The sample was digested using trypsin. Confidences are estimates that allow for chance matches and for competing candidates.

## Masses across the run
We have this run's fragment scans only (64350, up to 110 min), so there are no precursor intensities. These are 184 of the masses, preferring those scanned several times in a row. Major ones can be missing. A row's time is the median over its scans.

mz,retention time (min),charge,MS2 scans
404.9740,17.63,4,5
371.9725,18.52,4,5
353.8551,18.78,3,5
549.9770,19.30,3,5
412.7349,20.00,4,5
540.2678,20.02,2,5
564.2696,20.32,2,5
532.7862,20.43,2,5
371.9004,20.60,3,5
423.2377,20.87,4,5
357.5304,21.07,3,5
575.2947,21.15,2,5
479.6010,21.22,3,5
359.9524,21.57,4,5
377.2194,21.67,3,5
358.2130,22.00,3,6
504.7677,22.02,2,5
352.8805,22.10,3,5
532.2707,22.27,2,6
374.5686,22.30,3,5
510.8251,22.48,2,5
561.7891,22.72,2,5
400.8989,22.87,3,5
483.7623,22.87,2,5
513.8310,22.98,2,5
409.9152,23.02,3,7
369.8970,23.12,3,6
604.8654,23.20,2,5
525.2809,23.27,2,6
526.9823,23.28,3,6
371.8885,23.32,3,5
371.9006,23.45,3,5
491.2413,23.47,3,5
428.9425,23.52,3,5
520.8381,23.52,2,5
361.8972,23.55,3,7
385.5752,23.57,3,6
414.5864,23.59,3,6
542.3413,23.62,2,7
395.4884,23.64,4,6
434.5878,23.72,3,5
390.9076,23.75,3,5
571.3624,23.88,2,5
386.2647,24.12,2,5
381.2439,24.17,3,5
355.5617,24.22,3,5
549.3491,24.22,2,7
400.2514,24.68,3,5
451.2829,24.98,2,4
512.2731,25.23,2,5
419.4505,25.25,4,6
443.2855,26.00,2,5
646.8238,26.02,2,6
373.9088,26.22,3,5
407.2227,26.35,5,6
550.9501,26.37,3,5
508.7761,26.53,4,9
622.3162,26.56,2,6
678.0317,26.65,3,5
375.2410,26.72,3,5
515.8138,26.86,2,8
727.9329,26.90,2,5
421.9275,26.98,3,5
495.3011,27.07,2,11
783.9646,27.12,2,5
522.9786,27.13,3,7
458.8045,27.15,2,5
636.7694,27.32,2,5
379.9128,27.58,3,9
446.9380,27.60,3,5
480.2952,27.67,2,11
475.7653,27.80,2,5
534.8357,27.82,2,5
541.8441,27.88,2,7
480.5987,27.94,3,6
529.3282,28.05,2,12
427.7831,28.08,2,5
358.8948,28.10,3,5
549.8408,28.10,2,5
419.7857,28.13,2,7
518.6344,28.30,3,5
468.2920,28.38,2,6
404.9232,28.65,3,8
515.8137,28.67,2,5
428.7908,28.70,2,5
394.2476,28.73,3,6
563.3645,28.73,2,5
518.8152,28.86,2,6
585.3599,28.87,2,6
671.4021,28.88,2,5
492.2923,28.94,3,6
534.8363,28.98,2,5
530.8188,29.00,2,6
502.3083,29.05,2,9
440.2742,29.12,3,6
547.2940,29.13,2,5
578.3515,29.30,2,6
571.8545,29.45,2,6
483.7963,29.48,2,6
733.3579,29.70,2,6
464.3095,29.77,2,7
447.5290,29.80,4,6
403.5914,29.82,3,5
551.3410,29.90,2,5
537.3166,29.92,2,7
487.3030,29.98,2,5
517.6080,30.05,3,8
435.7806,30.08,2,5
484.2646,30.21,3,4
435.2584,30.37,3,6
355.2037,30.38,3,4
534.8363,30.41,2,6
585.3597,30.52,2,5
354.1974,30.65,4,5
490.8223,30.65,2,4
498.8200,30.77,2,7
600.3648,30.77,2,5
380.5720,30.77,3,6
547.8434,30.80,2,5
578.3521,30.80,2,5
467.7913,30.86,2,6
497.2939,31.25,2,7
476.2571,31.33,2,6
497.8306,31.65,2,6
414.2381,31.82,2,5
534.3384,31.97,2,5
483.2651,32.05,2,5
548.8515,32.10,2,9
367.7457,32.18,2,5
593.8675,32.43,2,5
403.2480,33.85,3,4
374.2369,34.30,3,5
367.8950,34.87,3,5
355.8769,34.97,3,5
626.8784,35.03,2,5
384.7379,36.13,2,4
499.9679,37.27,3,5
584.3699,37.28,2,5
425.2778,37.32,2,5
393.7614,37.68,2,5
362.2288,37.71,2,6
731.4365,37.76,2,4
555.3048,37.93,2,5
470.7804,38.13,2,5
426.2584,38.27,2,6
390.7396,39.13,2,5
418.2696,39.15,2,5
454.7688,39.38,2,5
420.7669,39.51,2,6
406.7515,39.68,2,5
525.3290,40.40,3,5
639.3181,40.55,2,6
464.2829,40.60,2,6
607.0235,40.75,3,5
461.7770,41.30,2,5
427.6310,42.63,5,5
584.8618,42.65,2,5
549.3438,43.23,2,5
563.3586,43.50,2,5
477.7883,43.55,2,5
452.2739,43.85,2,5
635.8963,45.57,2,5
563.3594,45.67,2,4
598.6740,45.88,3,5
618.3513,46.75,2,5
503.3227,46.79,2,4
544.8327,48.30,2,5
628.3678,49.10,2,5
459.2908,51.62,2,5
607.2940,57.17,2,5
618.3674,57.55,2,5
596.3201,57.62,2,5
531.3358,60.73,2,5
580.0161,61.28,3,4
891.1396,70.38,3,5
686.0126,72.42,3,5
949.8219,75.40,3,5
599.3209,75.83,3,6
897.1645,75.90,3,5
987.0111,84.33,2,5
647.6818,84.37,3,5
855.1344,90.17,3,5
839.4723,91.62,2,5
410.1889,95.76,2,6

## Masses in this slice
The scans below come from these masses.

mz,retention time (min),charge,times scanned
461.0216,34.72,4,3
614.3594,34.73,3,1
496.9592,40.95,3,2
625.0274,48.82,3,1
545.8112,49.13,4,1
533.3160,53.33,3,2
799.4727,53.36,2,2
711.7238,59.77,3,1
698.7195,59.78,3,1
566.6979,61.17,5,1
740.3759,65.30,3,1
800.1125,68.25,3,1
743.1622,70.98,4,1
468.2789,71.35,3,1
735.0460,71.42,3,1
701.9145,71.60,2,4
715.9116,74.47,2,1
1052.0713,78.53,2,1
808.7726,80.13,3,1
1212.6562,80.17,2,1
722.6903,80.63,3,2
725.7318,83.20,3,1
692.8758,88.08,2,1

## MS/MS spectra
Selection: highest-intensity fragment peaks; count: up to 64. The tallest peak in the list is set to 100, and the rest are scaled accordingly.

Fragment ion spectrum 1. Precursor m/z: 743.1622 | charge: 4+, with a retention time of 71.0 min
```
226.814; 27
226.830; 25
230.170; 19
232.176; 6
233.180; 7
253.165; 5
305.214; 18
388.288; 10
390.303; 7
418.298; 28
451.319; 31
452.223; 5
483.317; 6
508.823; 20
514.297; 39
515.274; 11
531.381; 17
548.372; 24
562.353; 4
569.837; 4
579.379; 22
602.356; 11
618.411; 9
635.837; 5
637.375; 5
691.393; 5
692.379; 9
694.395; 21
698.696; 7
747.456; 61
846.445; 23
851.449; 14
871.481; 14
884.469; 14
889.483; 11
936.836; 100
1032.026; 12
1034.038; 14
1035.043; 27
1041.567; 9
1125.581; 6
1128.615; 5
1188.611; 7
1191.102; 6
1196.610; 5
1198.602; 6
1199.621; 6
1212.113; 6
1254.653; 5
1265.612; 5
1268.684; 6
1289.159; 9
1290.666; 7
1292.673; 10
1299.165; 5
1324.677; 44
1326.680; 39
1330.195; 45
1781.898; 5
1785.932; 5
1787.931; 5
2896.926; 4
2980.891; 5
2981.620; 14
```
Peak identities: 451.32 y1 +K[+304.2071], 579.38 y2 +Q, 871.48 y4 +YE, 514.30 y5++ +R, 635.84 y7++ +QD, 692.38 y8++ +L, 884.47 y12++, 851.45 y19+++, 418.30 b1 +[+304.2071]-I, 531.38 b2 +I, 618.41 b3 +S, 747.46 b4 +E, 508.82 b6++ +LR, 637.38 b9++ +GEA, 694.40 b10++ +N, 562.35 y2-NH3, 691.39 y3-NH3, 1125.58 y6-NH3, 1041.57 b16-NH3++, 390.30 a1, 305.21 whole tag
Sequence: [+304.2071]-IISELRGEANAQLQDRYEQK[+304.2071], probability 99%

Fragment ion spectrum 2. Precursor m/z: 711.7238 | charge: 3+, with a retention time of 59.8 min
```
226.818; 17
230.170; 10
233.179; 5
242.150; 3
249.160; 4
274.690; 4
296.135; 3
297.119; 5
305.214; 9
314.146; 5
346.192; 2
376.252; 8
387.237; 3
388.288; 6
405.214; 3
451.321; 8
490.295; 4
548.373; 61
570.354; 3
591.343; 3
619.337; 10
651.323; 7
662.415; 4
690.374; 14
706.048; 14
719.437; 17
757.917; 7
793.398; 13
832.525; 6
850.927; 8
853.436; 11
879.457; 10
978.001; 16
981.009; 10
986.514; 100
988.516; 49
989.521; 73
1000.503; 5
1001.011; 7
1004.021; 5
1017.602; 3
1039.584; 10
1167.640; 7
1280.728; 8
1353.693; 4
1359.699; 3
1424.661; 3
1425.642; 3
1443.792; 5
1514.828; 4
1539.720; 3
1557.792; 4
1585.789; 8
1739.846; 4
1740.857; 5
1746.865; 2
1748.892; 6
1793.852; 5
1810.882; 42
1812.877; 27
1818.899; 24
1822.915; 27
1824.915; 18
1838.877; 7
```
Peak identities: -
Sequence: no confident match

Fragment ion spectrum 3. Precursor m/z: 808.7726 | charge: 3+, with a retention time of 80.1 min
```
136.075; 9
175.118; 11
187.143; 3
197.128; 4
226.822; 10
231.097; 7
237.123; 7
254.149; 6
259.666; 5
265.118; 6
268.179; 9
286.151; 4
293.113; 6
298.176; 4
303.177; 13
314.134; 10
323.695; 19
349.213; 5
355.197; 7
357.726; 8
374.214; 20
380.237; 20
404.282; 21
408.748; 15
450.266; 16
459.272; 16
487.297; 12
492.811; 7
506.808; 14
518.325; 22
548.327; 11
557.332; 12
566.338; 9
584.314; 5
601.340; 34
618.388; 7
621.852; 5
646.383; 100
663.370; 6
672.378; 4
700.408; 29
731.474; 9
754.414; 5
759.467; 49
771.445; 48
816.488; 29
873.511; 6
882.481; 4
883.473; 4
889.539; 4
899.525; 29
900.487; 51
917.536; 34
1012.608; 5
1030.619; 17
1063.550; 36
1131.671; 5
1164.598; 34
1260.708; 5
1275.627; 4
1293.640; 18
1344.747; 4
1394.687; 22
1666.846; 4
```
Peak identities: 175.12 y1 +R, 303.18 y2 +Q, 374.21 y3 +A, 487.30 y4 +L, 601.34 y5 +N, 700.41 y6 +V, 771.45 y7 +A, 900.49 y8 +E, 1063.55 y9 +Y, 1164.60 y10 +T, 1293.64 y11 +E, 1394.69 y12 +T, 404.28 b1 +[+304.2071]-V, 518.33 b2 +N, 646.38 b3 +Q, 759.47 b4 +I, 816.49 b5 +G, 917.54 b6 +T, 1030.62 b7 +L, 1131.67 b8 +T, 1260.71 b9 +E, 286.15 y2-NH3, 584.31 y5-NH3, 754.41 y7-NH3, 882.48 y8-H2O, 1275.63 y11-H2O, 899.53 b6-H2O, 1012.61 b7-H2O, 618.39 a3, 731.47 a4, 889.54 a6, 231.10 internal TE, 237.12 internal TY-CO, 265.12 internal TY, 293.11 internal YE, 136.08 imm Y
Sequence: [+304.2071]-VNQIGTLTETYEAVNLAQR, probability 99%

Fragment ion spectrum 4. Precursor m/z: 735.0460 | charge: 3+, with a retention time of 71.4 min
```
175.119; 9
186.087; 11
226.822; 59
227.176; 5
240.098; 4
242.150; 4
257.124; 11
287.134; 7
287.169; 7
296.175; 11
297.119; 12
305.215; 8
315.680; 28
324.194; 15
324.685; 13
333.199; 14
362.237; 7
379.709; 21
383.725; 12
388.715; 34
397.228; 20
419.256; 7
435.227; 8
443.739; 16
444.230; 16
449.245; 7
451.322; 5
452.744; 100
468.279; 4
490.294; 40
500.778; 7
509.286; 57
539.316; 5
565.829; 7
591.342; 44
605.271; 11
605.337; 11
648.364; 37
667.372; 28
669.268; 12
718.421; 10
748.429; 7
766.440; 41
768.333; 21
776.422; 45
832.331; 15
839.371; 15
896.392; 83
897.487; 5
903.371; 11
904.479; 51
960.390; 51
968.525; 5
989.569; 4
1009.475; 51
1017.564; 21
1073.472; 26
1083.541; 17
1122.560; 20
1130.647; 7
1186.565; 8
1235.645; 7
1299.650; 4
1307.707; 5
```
Peak identities: 175.12 y1 +R, 669.27 y5, 832.33 y6 +Y, 903.37 y7 +A, 960.39 y8 +G, 1073.47 y9 +L, 1186.57 y10 +L, 1299.65 y11 +L, 362.24 b1 +[+304.2071]-G, 490.29 b2 +Q, 591.34 b3 +T, 648.36 b4 +G, 776.42 b5 +Q, 904.48 b6 +Q, 1017.56 b7 +L, 1130.65 b8 +L, 605.27 y5-CH4SO, 768.33 y6-CH4SO, 839.37 y7-CH4SO, 896.39 y8-CH4SO, 1009.48 y9-CH4SO, 1122.56 y10-CH4SO, 1235.65 y11-CH4SO, 748.43 a5, 989.57 a7, 242.15 internal LGA, 287.13 internal QTG, 305.22 whole tag
Sequence: [+304.2071]-GQTGQQLLLGAYSEM[+15.9949]MR, probability 50%; or [+304.2071]-GQTGQQLLLGAYSEMM[+15.9949]R, probability 45%
The site of the modification is ambiguous.

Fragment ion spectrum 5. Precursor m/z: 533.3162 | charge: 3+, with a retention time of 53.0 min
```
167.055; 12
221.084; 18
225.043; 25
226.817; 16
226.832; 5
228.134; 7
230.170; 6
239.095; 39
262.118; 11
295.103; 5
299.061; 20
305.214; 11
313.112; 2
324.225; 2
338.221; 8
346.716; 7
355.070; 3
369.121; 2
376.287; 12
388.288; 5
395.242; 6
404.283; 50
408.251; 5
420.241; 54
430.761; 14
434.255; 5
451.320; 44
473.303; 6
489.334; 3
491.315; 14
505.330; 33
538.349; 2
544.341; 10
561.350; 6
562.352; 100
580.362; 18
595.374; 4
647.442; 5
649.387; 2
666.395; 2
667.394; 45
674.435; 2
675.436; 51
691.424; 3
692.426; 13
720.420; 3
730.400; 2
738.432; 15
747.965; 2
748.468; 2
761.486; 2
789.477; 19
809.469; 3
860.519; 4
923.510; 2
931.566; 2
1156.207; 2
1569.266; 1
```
Peak identities: 451.32 y1 +K[+304.2071], 580.36 y2 +E, 667.39 y3 +S, 738.43 y4 +A, 809.47 y5 +A, 923.51 y6 +N, 404.28 b1 +[+304.2071]-V, 491.32 b2 +S, 562.35 b3 +A, 675.44 b4 +I, 789.48 b5 +N, 860.52 b6 +A, 649.39 y3-H2O, 720.42 y4-H2O, 473.30 b2-H2O, 544.34 b3-H2O, 376.29 a1, 647.44 a4, 761.49 a5, 228.13 internal IN, 305.21 whole tag
Sequence: [+304.2071]-VSAINAASEK[+304.2071], probability 99%

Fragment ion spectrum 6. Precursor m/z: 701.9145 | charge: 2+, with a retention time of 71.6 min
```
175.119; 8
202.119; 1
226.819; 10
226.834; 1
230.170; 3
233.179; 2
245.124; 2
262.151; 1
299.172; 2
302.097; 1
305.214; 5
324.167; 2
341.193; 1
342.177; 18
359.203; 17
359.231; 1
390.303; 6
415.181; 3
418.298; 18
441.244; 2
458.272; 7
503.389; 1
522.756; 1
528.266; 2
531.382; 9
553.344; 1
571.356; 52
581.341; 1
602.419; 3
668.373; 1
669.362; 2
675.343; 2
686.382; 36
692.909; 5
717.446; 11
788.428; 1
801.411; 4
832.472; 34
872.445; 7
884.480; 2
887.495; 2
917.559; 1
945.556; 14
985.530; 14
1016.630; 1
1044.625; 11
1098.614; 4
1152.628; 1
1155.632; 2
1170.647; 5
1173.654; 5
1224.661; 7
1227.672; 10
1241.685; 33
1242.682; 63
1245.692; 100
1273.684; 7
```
Peak identities: 175.12 y1 +R, 262.15 y2 +S, 359.20 y3 +P, 458.27 y4 +V, 571.36 y5 +I, 686.38 y6 +D, 801.41 y7 +D, 872.45 y8 +A, 985.53 y9 +L, 418.30 b1 +[+304.2071]-L, 531.38 b2 +L, 602.42 b3 +A, 717.45 b4 +D, 832.47 b5 +D, 945.56 b6 +I, 1044.63 b7 +V, 245.12 y2-NH3, 341.19 y3-H2O, 342.18 y3-NH3, 441.24 y4-NH3, 553.34 y5-H2O, 668.37 y6-H2O, 669.36 y6-NH3, 390.30 a1, 503.39 a2, 917.56 a6, 1016.63 a7, 692.91 prec-H2O++, 302.10 internal ADD, 415.18 internal LADD, 305.21 whole tag
Sequence: [+304.2071]-LLADDIVPSR, probability 99%

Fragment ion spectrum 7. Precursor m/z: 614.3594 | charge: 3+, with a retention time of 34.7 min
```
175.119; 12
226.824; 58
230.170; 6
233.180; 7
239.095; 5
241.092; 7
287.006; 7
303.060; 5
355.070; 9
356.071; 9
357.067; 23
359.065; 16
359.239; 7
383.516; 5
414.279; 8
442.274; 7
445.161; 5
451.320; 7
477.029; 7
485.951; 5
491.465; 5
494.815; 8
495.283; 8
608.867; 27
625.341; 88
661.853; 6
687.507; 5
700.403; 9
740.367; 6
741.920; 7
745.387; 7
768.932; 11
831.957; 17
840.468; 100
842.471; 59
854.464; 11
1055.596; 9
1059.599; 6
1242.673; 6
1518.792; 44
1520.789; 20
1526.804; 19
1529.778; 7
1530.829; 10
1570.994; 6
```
Peak identities: 175.12 y1 +R, 359.24 y3 +IA, 625.34 y5 +HE, 740.37 y6 +D, 700.40 y9++ +NK[+304.2071]L, 442.27 b1 +[+304.2071]-H, 494.82 b3++ +NK[+304.2071], 608.87 b5++ +LD, 741.92 b7++ +HE, 414.28 a1
Sequence: [+304.2071]-HNK[+304.2071]LDHEIAR, probability 99%

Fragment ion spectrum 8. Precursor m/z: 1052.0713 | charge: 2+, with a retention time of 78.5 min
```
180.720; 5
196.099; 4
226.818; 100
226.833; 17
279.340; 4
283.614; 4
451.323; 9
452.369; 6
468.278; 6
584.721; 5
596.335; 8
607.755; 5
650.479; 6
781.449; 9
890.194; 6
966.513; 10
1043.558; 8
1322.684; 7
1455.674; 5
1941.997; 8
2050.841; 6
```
Peak identities: 451.32 y1 +K[+304.2071], 781.45 y4 +SGW, 468.28 b1 +[+304.2071]-Y, 596.34 b2 +Q, 966.51 b5 +QLE, 1322.68 b8 +NLE, 1043.56 prec-NH3++
Sequence: [+304.2071]-YQQLENLESGWK[+304.2071], probability 90%

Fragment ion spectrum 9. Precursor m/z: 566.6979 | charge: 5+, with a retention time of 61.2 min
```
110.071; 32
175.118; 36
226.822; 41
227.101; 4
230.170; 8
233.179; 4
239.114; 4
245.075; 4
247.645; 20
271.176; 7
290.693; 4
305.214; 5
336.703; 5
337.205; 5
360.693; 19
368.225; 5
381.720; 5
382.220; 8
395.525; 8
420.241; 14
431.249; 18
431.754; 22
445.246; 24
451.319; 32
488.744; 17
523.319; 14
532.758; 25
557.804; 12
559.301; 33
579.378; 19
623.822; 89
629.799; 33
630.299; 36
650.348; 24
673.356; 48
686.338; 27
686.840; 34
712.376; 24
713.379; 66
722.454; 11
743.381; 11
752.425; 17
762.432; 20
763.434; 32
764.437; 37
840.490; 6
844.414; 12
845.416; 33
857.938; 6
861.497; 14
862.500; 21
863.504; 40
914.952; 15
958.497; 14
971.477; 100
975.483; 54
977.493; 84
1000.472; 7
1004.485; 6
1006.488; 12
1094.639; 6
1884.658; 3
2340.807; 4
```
Peak identities: 175.12 y1 +R, 247.65 y3++ +YR, 360.69 y5++ +PE, 532.76 y8++ +TNE, 629.80 y10++ +GH, 686.34 y11++ +I, 523.32 b2 +[+304.2071]-FA, 752.43 b4 +QT, 445.25 b5++ +H, 559.30 b7++ +ID, 623.82 b8++ +E, 673.36 b9++ +V, 110.07 imm H, 305.21 whole tag, 630.30 y10++ 13C, 686.84 y11++ 13C
Sequence: [+304.2071]-FAQTHIDEVIIGHTNEPEYRR, probability 99%

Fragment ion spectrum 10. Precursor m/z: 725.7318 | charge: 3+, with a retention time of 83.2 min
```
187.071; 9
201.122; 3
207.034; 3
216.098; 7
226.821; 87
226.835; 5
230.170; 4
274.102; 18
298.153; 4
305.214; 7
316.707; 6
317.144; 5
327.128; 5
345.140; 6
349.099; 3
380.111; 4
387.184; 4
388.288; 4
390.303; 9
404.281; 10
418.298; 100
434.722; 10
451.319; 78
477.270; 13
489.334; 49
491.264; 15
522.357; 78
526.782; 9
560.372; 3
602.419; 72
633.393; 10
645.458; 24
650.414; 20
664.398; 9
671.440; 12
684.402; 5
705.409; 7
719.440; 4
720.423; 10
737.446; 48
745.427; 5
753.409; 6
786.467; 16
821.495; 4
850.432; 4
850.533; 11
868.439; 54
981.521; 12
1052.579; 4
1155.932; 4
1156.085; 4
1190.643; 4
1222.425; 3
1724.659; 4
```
Peak identities: 451.32 y1 +K[+304.2071], 522.36 y2 +A, 650.41 y3 +Q, 737.45 y4 +S, 850.53 y5 +I, 418.30 b1 +[+304.2071]-L, 489.33 b2 +A, 602.42 b3 +L, 753.41 b4 +C[+47.9847], 868.44 b5 +D, 981.52 b6 +I, 633.39 y3-NH3, 719.44 y4-H2O, 720.42 y4-NH3, 850.43 b5-H2O, 390.30 a1, 187.07 internal GE, 201.12 internal IS, 216.10 internal SQ, 274.10 internal SGE, 345.14 internal ASGE, 380.11 internal LC[+47.9847]D, 387.18 internal DIAS, 305.21 whole tag
Sequence: [+304.2071]-LALC[+47.9847]DIASGEISQAK[+304.2071], probability 90%

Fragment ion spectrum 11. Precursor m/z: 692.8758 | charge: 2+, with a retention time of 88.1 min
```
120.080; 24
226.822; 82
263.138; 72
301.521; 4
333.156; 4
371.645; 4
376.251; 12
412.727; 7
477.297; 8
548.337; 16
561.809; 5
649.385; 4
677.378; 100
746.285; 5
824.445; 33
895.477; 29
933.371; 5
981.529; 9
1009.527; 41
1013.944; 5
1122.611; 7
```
Peak identities: 263.14 y2 +PF, 376.25 b1 +[+304.2071]-A, 477.30 b2 +T, 548.34 b3 +A, 677.38 b4 +E, 824.45 b5 +F, 895.48 b6 +A, 1009.53 b7 +N, 1122.61 b8 +L, 649.39 a4, 981.53 a7, 333.16 internal FAN, 120.08 imm F
Sequence: [+304.2071]-ATAEFANLPF, probability 99%

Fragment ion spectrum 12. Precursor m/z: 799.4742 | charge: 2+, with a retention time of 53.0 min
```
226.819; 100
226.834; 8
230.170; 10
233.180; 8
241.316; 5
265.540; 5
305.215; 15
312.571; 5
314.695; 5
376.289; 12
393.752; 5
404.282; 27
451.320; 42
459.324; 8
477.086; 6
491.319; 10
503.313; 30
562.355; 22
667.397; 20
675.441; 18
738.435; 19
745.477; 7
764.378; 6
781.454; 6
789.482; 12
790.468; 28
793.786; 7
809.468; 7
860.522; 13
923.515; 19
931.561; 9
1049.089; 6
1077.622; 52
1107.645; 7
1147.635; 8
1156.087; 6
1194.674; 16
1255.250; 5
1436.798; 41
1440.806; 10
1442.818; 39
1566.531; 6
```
The same neutral mass as scan 5, in a different charge state and at about the same time. The peaks in common include that scan's b4, b5, b6, y1, y3, y4, y5 and y6.
Peak identities: 451.32 y1 +K[+304.2071], 667.40 y3 +SE, 738.44 y4 +A, 809.47 y5 +A, 923.52 y6 +N, 1107.65 y8 +AI, 1194.67 y9 +S, 404.28 b1 +[+304.2071]-V, 491.32 b2 +S, 562.36 b3 +A, 675.44 b4 +I, 789.48 b5 +N, 860.52 b6 +A, 931.56 b7 +A, 1147.64 b9 +SE, 376.29 a1, 790.47 prec-H2O++, 305.22 whole tag
Sequence: [+304.2071]-VSAINAASEK[+304.2071], probability 99%

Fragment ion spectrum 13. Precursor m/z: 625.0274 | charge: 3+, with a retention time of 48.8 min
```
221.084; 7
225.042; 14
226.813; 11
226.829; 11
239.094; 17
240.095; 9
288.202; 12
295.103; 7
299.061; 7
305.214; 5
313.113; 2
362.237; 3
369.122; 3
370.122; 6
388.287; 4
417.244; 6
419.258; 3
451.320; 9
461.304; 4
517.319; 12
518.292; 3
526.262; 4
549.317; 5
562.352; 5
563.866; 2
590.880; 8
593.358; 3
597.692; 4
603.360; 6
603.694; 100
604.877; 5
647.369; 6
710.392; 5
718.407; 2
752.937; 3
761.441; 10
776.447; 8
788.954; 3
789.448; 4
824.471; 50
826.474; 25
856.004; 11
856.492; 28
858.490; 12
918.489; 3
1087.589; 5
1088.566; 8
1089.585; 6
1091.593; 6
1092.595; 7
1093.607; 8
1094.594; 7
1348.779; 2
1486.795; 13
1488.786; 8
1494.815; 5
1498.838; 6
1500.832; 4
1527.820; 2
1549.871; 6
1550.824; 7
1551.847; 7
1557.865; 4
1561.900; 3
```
Peak identities: 288.20 y2 +LR, 417.24 y3 +E, 518.29 y4 +T, 549.32 y6++ +K[+304.2071]M[+15.9949], 362.24 b1 +[+304.2071]-G, 461.30 b2 +V, 562.35 b3 +T, 776.45 b5 +VD, 604.88 b6++ +K[+304.2071], 517.32 y6-CH4SO++, 1348.78 y9-CH4SO, 1494.82 y10-NH3, 603.69 prec-CH4SO+++, 305.21 whole tag
Sequence: [+304.2071]-GVTVDK[+304.2071]M[+15.9949]TELR, probability 90%

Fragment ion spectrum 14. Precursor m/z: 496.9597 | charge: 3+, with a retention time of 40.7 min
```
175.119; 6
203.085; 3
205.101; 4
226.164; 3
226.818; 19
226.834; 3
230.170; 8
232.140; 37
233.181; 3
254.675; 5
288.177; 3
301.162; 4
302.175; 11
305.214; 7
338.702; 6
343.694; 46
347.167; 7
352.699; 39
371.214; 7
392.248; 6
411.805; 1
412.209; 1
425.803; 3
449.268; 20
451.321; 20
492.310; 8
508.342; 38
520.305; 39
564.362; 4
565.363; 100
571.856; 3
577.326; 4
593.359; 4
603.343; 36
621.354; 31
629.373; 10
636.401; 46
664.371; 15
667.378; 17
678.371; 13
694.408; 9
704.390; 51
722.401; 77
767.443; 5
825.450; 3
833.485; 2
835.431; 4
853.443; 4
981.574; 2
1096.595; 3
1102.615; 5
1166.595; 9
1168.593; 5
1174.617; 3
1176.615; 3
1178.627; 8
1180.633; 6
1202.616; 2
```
Peak identities: -
Sequence: none found
Some peaks fit a peptide that may have been co-isolated: [+304.2071]-SGATTMAGGK[+304.2071] (3+), giving 449.27 b2, 451.32 y1, 508.34 y2, 520.31 b3, 565.36 y3, 621.35 b4, 636.40 y4, 722.40 b5, 767.44 y5, 853.44 b6

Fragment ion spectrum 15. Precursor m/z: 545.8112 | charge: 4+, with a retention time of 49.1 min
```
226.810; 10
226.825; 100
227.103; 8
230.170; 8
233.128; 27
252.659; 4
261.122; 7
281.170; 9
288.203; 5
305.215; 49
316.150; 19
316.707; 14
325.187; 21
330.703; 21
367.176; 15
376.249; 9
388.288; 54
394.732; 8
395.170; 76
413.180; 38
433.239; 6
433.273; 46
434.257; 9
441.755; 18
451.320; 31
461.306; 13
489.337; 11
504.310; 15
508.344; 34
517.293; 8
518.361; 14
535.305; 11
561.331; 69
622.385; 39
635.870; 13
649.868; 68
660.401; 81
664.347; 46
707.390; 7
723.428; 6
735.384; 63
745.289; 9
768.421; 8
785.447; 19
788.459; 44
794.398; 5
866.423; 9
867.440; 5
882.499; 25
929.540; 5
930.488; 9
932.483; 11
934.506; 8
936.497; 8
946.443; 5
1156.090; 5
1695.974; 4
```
Peak identities: 451.32 y1 +K[+304.2071], 508.34 y2 +G, 622.39 y3 +N, 785.45 y4 +Y, 882.50 y5 +P, 441.76 y5++, 723.43 y7++ +MK[+304.2071], 434.26 b1 +[+304.2071]-E, 535.31 b2 +T, 664.35 b3 +E, 735.38 b4 +A, 866.42 b5 +M, 649.87 b6++ +K[+304.2071], 768.42 y4-NH3, 433.24 y5-NH3++, 517.29 b2-H2O, 707.39 a4, 305.22 whole tag
Sequence: [+304.2071]-ETEAMK[+304.2071]PYNGK[+304.2071], probability 99%

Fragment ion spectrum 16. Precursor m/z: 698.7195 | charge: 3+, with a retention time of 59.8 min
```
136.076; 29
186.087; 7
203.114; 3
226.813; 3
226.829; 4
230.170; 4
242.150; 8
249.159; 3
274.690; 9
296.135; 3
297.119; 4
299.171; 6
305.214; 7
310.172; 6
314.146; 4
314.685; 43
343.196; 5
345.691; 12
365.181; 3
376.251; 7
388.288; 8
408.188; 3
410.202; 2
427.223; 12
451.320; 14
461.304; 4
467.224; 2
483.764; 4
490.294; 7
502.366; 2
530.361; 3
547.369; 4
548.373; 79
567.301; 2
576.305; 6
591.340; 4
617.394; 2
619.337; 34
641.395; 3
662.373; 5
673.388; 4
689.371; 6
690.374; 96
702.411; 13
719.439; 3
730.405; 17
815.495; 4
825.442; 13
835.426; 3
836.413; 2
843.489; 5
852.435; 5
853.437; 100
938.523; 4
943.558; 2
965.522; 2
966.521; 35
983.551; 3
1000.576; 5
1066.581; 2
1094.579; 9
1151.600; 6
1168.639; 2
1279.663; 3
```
Peak identities: 451.32 y1 +K[+304.2071], 548.37 y2 +P, 274.69 y2++, 702.41 y4 +GN[-17.0265], 815.50 y5 +L, 943.56 y6 +Q, 1000.58 y7 +G, 376.25 b1 +[+304.2071]-A, 490.29 b2 +N, 619.34 b3 +E, 690.37 b4 +A, 853.44 b5 +Y, 966.52 b6 +L, 1094.58 b7 +Q, 1151.60 b8 +G, 1279.66 b9 +Q, 530.36 y2-H2O, 314.69 y3-NH3++, 343.20 y4-NH3++, 983.55 y7-NH3, 835.43 b5-H2O, 836.41 b5-NH3, 591.34 a3, 825.44 a5, 938.52 a6, 1066.58 a7, 186.09 internal QG, 242.15 internal LQ, 299.17 internal LQG, 314.15 internal QGQ, 365.18 internal LGN[-17.0265]P, 136.08 imm Y, 305.21 whole tag
Sequence: [+304.2071]-ANEAYLQGQLGN[-17.0265]PK[+304.2071], probability 70%

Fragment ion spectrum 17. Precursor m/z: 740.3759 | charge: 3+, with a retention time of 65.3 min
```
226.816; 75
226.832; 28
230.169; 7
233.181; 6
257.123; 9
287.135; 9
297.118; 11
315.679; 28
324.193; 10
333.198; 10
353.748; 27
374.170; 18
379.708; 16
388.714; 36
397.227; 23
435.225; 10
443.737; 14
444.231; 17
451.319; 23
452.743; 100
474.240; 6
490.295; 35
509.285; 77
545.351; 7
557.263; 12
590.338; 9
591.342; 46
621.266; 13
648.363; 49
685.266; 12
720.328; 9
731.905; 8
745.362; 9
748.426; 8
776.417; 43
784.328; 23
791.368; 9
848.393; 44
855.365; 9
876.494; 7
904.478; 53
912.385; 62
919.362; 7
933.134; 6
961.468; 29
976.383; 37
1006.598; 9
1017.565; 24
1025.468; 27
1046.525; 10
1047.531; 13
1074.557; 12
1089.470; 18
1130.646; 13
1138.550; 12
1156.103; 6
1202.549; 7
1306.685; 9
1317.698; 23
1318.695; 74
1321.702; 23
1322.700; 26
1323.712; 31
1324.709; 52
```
Peak identities: 685.27 y5, 919.36 y7 +AY, 976.38 y8 +G, 1089.47 y9 +L, 1202.55 y10 +L, 490.30 b2 +[+304.2071]-GQ, 591.34 b3 +T, 648.36 b4 +G, 776.42 b5 +Q, 904.48 b6 +Q, 1017.57 b7 +L, 1130.65 b8 +L, 621.27 y5-CH4SO, 784.33 y6-CH4SO, 855.37 y7-CH4SO, 912.39 y8-CH4SO, 1025.47 y9-CH4SO, 1138.55 y10-CH4SO, 748.43 a5, 287.14 internal QTG
Sequence: [+304.2071]-GQTGQQLLLGAYSEM[+15.9949]M[+15.9949]R, probability 99%

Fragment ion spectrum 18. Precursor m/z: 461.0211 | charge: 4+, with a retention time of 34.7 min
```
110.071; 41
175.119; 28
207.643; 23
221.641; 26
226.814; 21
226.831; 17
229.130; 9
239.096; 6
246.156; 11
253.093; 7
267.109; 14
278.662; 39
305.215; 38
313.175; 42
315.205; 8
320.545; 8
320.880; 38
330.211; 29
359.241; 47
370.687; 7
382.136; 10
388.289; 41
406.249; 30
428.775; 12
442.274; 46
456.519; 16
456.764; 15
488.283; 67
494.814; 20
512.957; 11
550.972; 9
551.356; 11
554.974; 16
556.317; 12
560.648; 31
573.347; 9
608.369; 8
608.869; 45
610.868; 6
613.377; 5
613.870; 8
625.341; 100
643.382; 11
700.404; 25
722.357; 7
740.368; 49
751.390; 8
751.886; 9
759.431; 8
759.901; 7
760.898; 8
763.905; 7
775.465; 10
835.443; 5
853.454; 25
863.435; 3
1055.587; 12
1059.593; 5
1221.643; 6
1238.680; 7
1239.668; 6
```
Same neutral mass as scan 7, at another charge and at about the same time. Recurring here: that scan's b1, b3++, b5++, y1, y3, y5, y6 and y9++.
Peak identities: 175.12 y1 +R, 246.16 y2 +A, 359.24 y3 +I, 488.28 y4 +E, 625.34 y5 +H, 313.18 y5++, 740.37 y6 +D, 370.69 y6++, 853.45 y7 +L, 643.38 y8++ +K[+304.2071], 700.40 y9++ +N, 442.27 b1 +[+304.2071]-H, 221.64 b1++, 556.32 b2 +N, 278.66 b2++, 494.81 b3++ +K[+304.2071], 330.21 b3+++, 551.36 b4++ +L, 608.87 b5++ +D, 406.25 b5+++, 229.13 y2-NH3, 722.36 y6-H2O, 835.44 y7-H2O, 456.52 prec-H2O++++, 456.76 prec-NH3++++, 253.09 internal DH, 267.11 internal HE, 382.14 internal DHE, 775.47 internal NK[+304.2071]LD, 110.07 imm H, 305.22 whole tag
Sequence: [+304.2071]-HNK[+304.2071]LDHEIAR, probability 99%

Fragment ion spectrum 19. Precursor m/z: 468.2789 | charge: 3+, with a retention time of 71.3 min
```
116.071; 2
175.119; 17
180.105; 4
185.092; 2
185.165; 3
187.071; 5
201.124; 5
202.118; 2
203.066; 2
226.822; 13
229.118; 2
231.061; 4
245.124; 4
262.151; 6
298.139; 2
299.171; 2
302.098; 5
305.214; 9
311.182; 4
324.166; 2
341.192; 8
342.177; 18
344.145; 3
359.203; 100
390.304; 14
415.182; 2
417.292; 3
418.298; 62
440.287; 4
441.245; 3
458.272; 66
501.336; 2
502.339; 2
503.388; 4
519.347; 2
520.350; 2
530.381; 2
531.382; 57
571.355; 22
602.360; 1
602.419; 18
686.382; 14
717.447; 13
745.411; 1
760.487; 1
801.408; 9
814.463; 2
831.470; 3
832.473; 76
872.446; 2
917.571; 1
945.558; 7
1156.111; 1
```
The same neutral mass as scan 6, at another charge and at about the same time. Shared peaks include scan 6's y1, y2, y3, y4, y5, y6, y7 and y8.
Peak identities: 175.12 y1 +R, 262.15 y2 +S, 359.20 y3 +P, 180.11 y3++, 458.27 y4 +V, 571.36 y5 +I, 686.38 y6 +D, 801.41 y7 +D, 872.45 y8 +A, 418.30 b1 +[+304.2071]-L, 531.38 b2 +L, 602.42 b3 +A, 717.45 b4 +D, 832.47 b5 +D, 945.56 b6 +I, 245.12 y2-NH3, 341.19 y3-H2O, 342.18 y3-NH3, 441.25 y4-NH3, 814.46 b5-H2O, 390.30 a1, 503.39 a2, 185.09 internal PS, 187.07 internal AD, 201.12 internal DI-CO, 203.07 internal DD-CO, 229.12 internal DI, 231.06 internal DD, 302.10 internal ADD, 344.15 internal DDI, 415.18 internal LADD, 305.21 whole tag
Sequence: [+304.2071]-LLADDIVPSR, probability 99%

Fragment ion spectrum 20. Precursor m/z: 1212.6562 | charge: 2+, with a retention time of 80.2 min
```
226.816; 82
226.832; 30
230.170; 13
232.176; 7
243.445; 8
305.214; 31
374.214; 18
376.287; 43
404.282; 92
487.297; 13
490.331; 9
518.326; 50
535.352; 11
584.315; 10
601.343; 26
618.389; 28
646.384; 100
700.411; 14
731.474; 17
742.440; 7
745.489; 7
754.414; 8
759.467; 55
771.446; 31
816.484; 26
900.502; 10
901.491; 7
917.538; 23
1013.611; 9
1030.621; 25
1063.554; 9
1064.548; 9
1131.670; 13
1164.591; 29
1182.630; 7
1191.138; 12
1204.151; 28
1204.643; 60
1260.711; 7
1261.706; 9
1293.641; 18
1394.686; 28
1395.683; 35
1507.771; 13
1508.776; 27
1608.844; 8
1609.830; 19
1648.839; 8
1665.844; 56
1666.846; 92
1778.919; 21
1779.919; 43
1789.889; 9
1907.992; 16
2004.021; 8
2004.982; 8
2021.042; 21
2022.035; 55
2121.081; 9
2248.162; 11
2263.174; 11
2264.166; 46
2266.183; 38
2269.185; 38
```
The same neutral mass as scan 3, at another charge and at about the same time. Shared peaks include scan 3's y4, y5, y6, y7, y9, y10, y11 and y12.
Peak identities: 374.21 y3 +AQR, 487.30 y4 +L, 601.34 y5 +N, 700.41 y6 +V, 771.45 y7 +A, 1063.55 y9 +YE, 1164.59 y10 +T, 1293.64 y11 +E, 1394.69 y12 +T, 1507.77 y13 +L, 1665.84 y15 +GT, 1778.92 y16 +I, 2021.04 y18 +NQ, 404.28 b1 +[+304.2071]-V, 518.33 b2 +N, 646.38 b3 +Q, 759.47 b4 +I, 816.48 b5 +G, 917.54 b6 +T, 1030.62 b7 +L, 1131.67 b8 +T, 1260.71 b9 +E, 584.32 y5-NH3, 754.41 y7-NH3, 742.44 b4-NH3, 376.29 a1, 490.33 a2, 618.39 a3, 731.47 a4, 1204.15 prec-NH3++, 305.21 whole tag, 1064.55 y9 13C, 1204.64 prec-NH3++ 13C, 1261.71 b9 13C, 1395.68 y12 13C, 1666.85 y15 13C, 1779.92 y16 13C
Sequence: [+304.2071]-VNQIGTLTETYEAVNLAQR, probability 99%

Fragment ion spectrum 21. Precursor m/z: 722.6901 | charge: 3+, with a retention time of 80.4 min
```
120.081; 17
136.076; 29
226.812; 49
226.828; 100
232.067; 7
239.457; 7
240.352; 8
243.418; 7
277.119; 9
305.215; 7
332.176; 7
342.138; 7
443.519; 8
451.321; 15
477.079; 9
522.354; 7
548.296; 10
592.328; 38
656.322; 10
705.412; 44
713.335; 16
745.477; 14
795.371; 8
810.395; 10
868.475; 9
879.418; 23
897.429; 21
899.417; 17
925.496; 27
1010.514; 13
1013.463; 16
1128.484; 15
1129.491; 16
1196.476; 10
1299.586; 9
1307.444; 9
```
Peak identities: -
Sequence: no peptide assigned

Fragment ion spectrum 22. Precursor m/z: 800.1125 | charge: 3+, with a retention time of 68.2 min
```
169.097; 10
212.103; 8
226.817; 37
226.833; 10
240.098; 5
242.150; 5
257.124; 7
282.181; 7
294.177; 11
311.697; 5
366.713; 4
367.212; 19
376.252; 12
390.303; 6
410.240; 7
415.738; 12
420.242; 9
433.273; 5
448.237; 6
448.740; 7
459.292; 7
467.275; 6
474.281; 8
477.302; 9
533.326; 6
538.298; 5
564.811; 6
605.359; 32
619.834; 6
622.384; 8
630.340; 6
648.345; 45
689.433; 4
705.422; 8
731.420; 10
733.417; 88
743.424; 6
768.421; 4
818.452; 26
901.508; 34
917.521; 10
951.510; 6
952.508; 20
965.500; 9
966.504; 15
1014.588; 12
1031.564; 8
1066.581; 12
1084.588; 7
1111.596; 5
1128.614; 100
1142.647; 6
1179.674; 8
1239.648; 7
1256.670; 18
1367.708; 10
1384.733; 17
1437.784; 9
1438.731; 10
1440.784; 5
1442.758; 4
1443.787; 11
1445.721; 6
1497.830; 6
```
Peak identities: 474.28 y3 +WIR, 731.42 y6 +GTV, 818.45 y7 +S, 917.52 y8 +V, 1031.56 y9 +N, 1128.61 y10 +P, 564.81 y10++, 1256.67 y11 +Q, 1384.73 y12 +Q, 1497.83 y13 +I, 376.25 b1 +[+304.2071]-A, 477.30 b2 +T, 605.36 b3 +Q, 733.42 b4 +Q, 901.51 b6 +PA, 1014.59 b7 +I, 1142.65 b8 +Q, 1111.60 y10-NH3, 1239.65 y11-NH3, 619.83 y11-H2O++, 1367.71 y12-NH3, 952.51 y17-H2O++, 459.29 b2-H2O, 705.42 a4, 169.10 internal PA, 212.10 internal PN, 242.15 internal IQ, 257.12 internal QQ, 282.18 internal PAI, 410.24 internal QPAI, 538.30 internal PAIQQ
Sequence: [+304.2071]-ATQQPAIQQPNVSGTVWIR, probability 99%

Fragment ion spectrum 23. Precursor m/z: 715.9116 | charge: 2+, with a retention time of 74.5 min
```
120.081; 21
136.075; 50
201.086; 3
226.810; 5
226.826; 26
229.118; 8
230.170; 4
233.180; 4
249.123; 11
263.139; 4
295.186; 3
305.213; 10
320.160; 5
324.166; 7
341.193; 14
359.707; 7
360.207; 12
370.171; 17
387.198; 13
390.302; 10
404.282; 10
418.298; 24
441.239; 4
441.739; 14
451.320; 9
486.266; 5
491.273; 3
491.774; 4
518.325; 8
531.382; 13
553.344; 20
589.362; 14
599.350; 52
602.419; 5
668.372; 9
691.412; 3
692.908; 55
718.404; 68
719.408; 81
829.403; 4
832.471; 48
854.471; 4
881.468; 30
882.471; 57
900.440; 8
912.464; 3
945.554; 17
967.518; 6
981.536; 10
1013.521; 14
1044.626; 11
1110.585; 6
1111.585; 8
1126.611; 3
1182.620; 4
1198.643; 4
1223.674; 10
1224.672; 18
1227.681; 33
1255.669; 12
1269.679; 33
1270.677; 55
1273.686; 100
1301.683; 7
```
Relative to scan 19, this peptide measures about 27.99 Da heavier. The peaks in common include that scan's b1, b2, b3, b5 and b6. Shifted by that mass: scan 19's y3 to 387.20, y4 to 486.27, y5 to 599.35, y7 to 829.40, y8 to 900.44.
Peak identities: 387.20 y3 +PS[+27.9949]R, 486.27 y4 +V, 599.35 y5 +I, 829.40 y7 +DD, 900.44 y8 +A, 1013.52 y9 +L, 418.30 b1 +[+304.2071]-L, 531.38 b2 +L, 602.42 b3 +A, 832.47 b5 +DD, 945.55 b6 +I, 1044.63 b7 +V, 370.17 y3-NH3, 390.30 a1, 305.21 whole tag
Sequence: [+304.2071]-LLADDIVPS[+27.9949]R, probability 85%

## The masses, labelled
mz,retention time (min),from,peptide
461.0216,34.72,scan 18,[+304.2071]-HNK[+304.2071]LDHEIAR
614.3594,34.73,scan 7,[+304.2071]-HNK[+304.2071]LDHEIAR
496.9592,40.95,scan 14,unlabelled
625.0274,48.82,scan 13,[+304.2071]-GVTVDK[+304.2071]M[+15.9949]TELR
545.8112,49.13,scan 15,[+304.2071]-ETEAMK[+304.2071]PYNGK[+304.2071]
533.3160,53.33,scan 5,[+304.2071]-VSAINAASEK[+304.2071]
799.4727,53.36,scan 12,[+304.2071]-VSAINAASEK[+304.2071]
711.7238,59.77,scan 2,unlabelled
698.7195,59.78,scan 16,[+304.2071]-ANEAYLQGQLGN[-17.0265]PK[+304.2071] (uncertain)
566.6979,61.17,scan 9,[+304.2071]-FAQTHIDEVIIGHTNEPEYRR
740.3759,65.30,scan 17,[+304.2071]-GQTGQQLLLGAYSEM[+15.9949]M[+15.9949]R
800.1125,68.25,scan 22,[+304.2071]-ATQQPAIQQPNVSGTVWIR
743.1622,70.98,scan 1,[+304.2071]-IISELRGEANAQLQDRYEQK[+304.2071]
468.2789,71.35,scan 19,[+304.2071]-LLADDIVPSR
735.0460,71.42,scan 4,[+304.2071]-GQTGQQLLLGAYSEM[+15.9949]MR (site uncertain)
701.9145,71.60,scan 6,[+304.2071]-LLADDIVPSR
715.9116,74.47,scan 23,[+304.2071]-LLADDIVPS[+27.9949]R
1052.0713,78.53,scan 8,[+304.2071]-YQQLENLESGWK[+304.2071]
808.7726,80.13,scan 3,[+304.2071]-VNQIGTLTETYEAVNLAQR
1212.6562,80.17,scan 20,[+304.2071]-VNQIGTLTETYEAVNLAQR
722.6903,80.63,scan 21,unlabelled
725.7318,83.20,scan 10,[+304.2071]-LALC[+47.9847]DIASGEISQAK[+304.2071]
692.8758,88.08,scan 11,[+304.2071]-ATAEFANLPF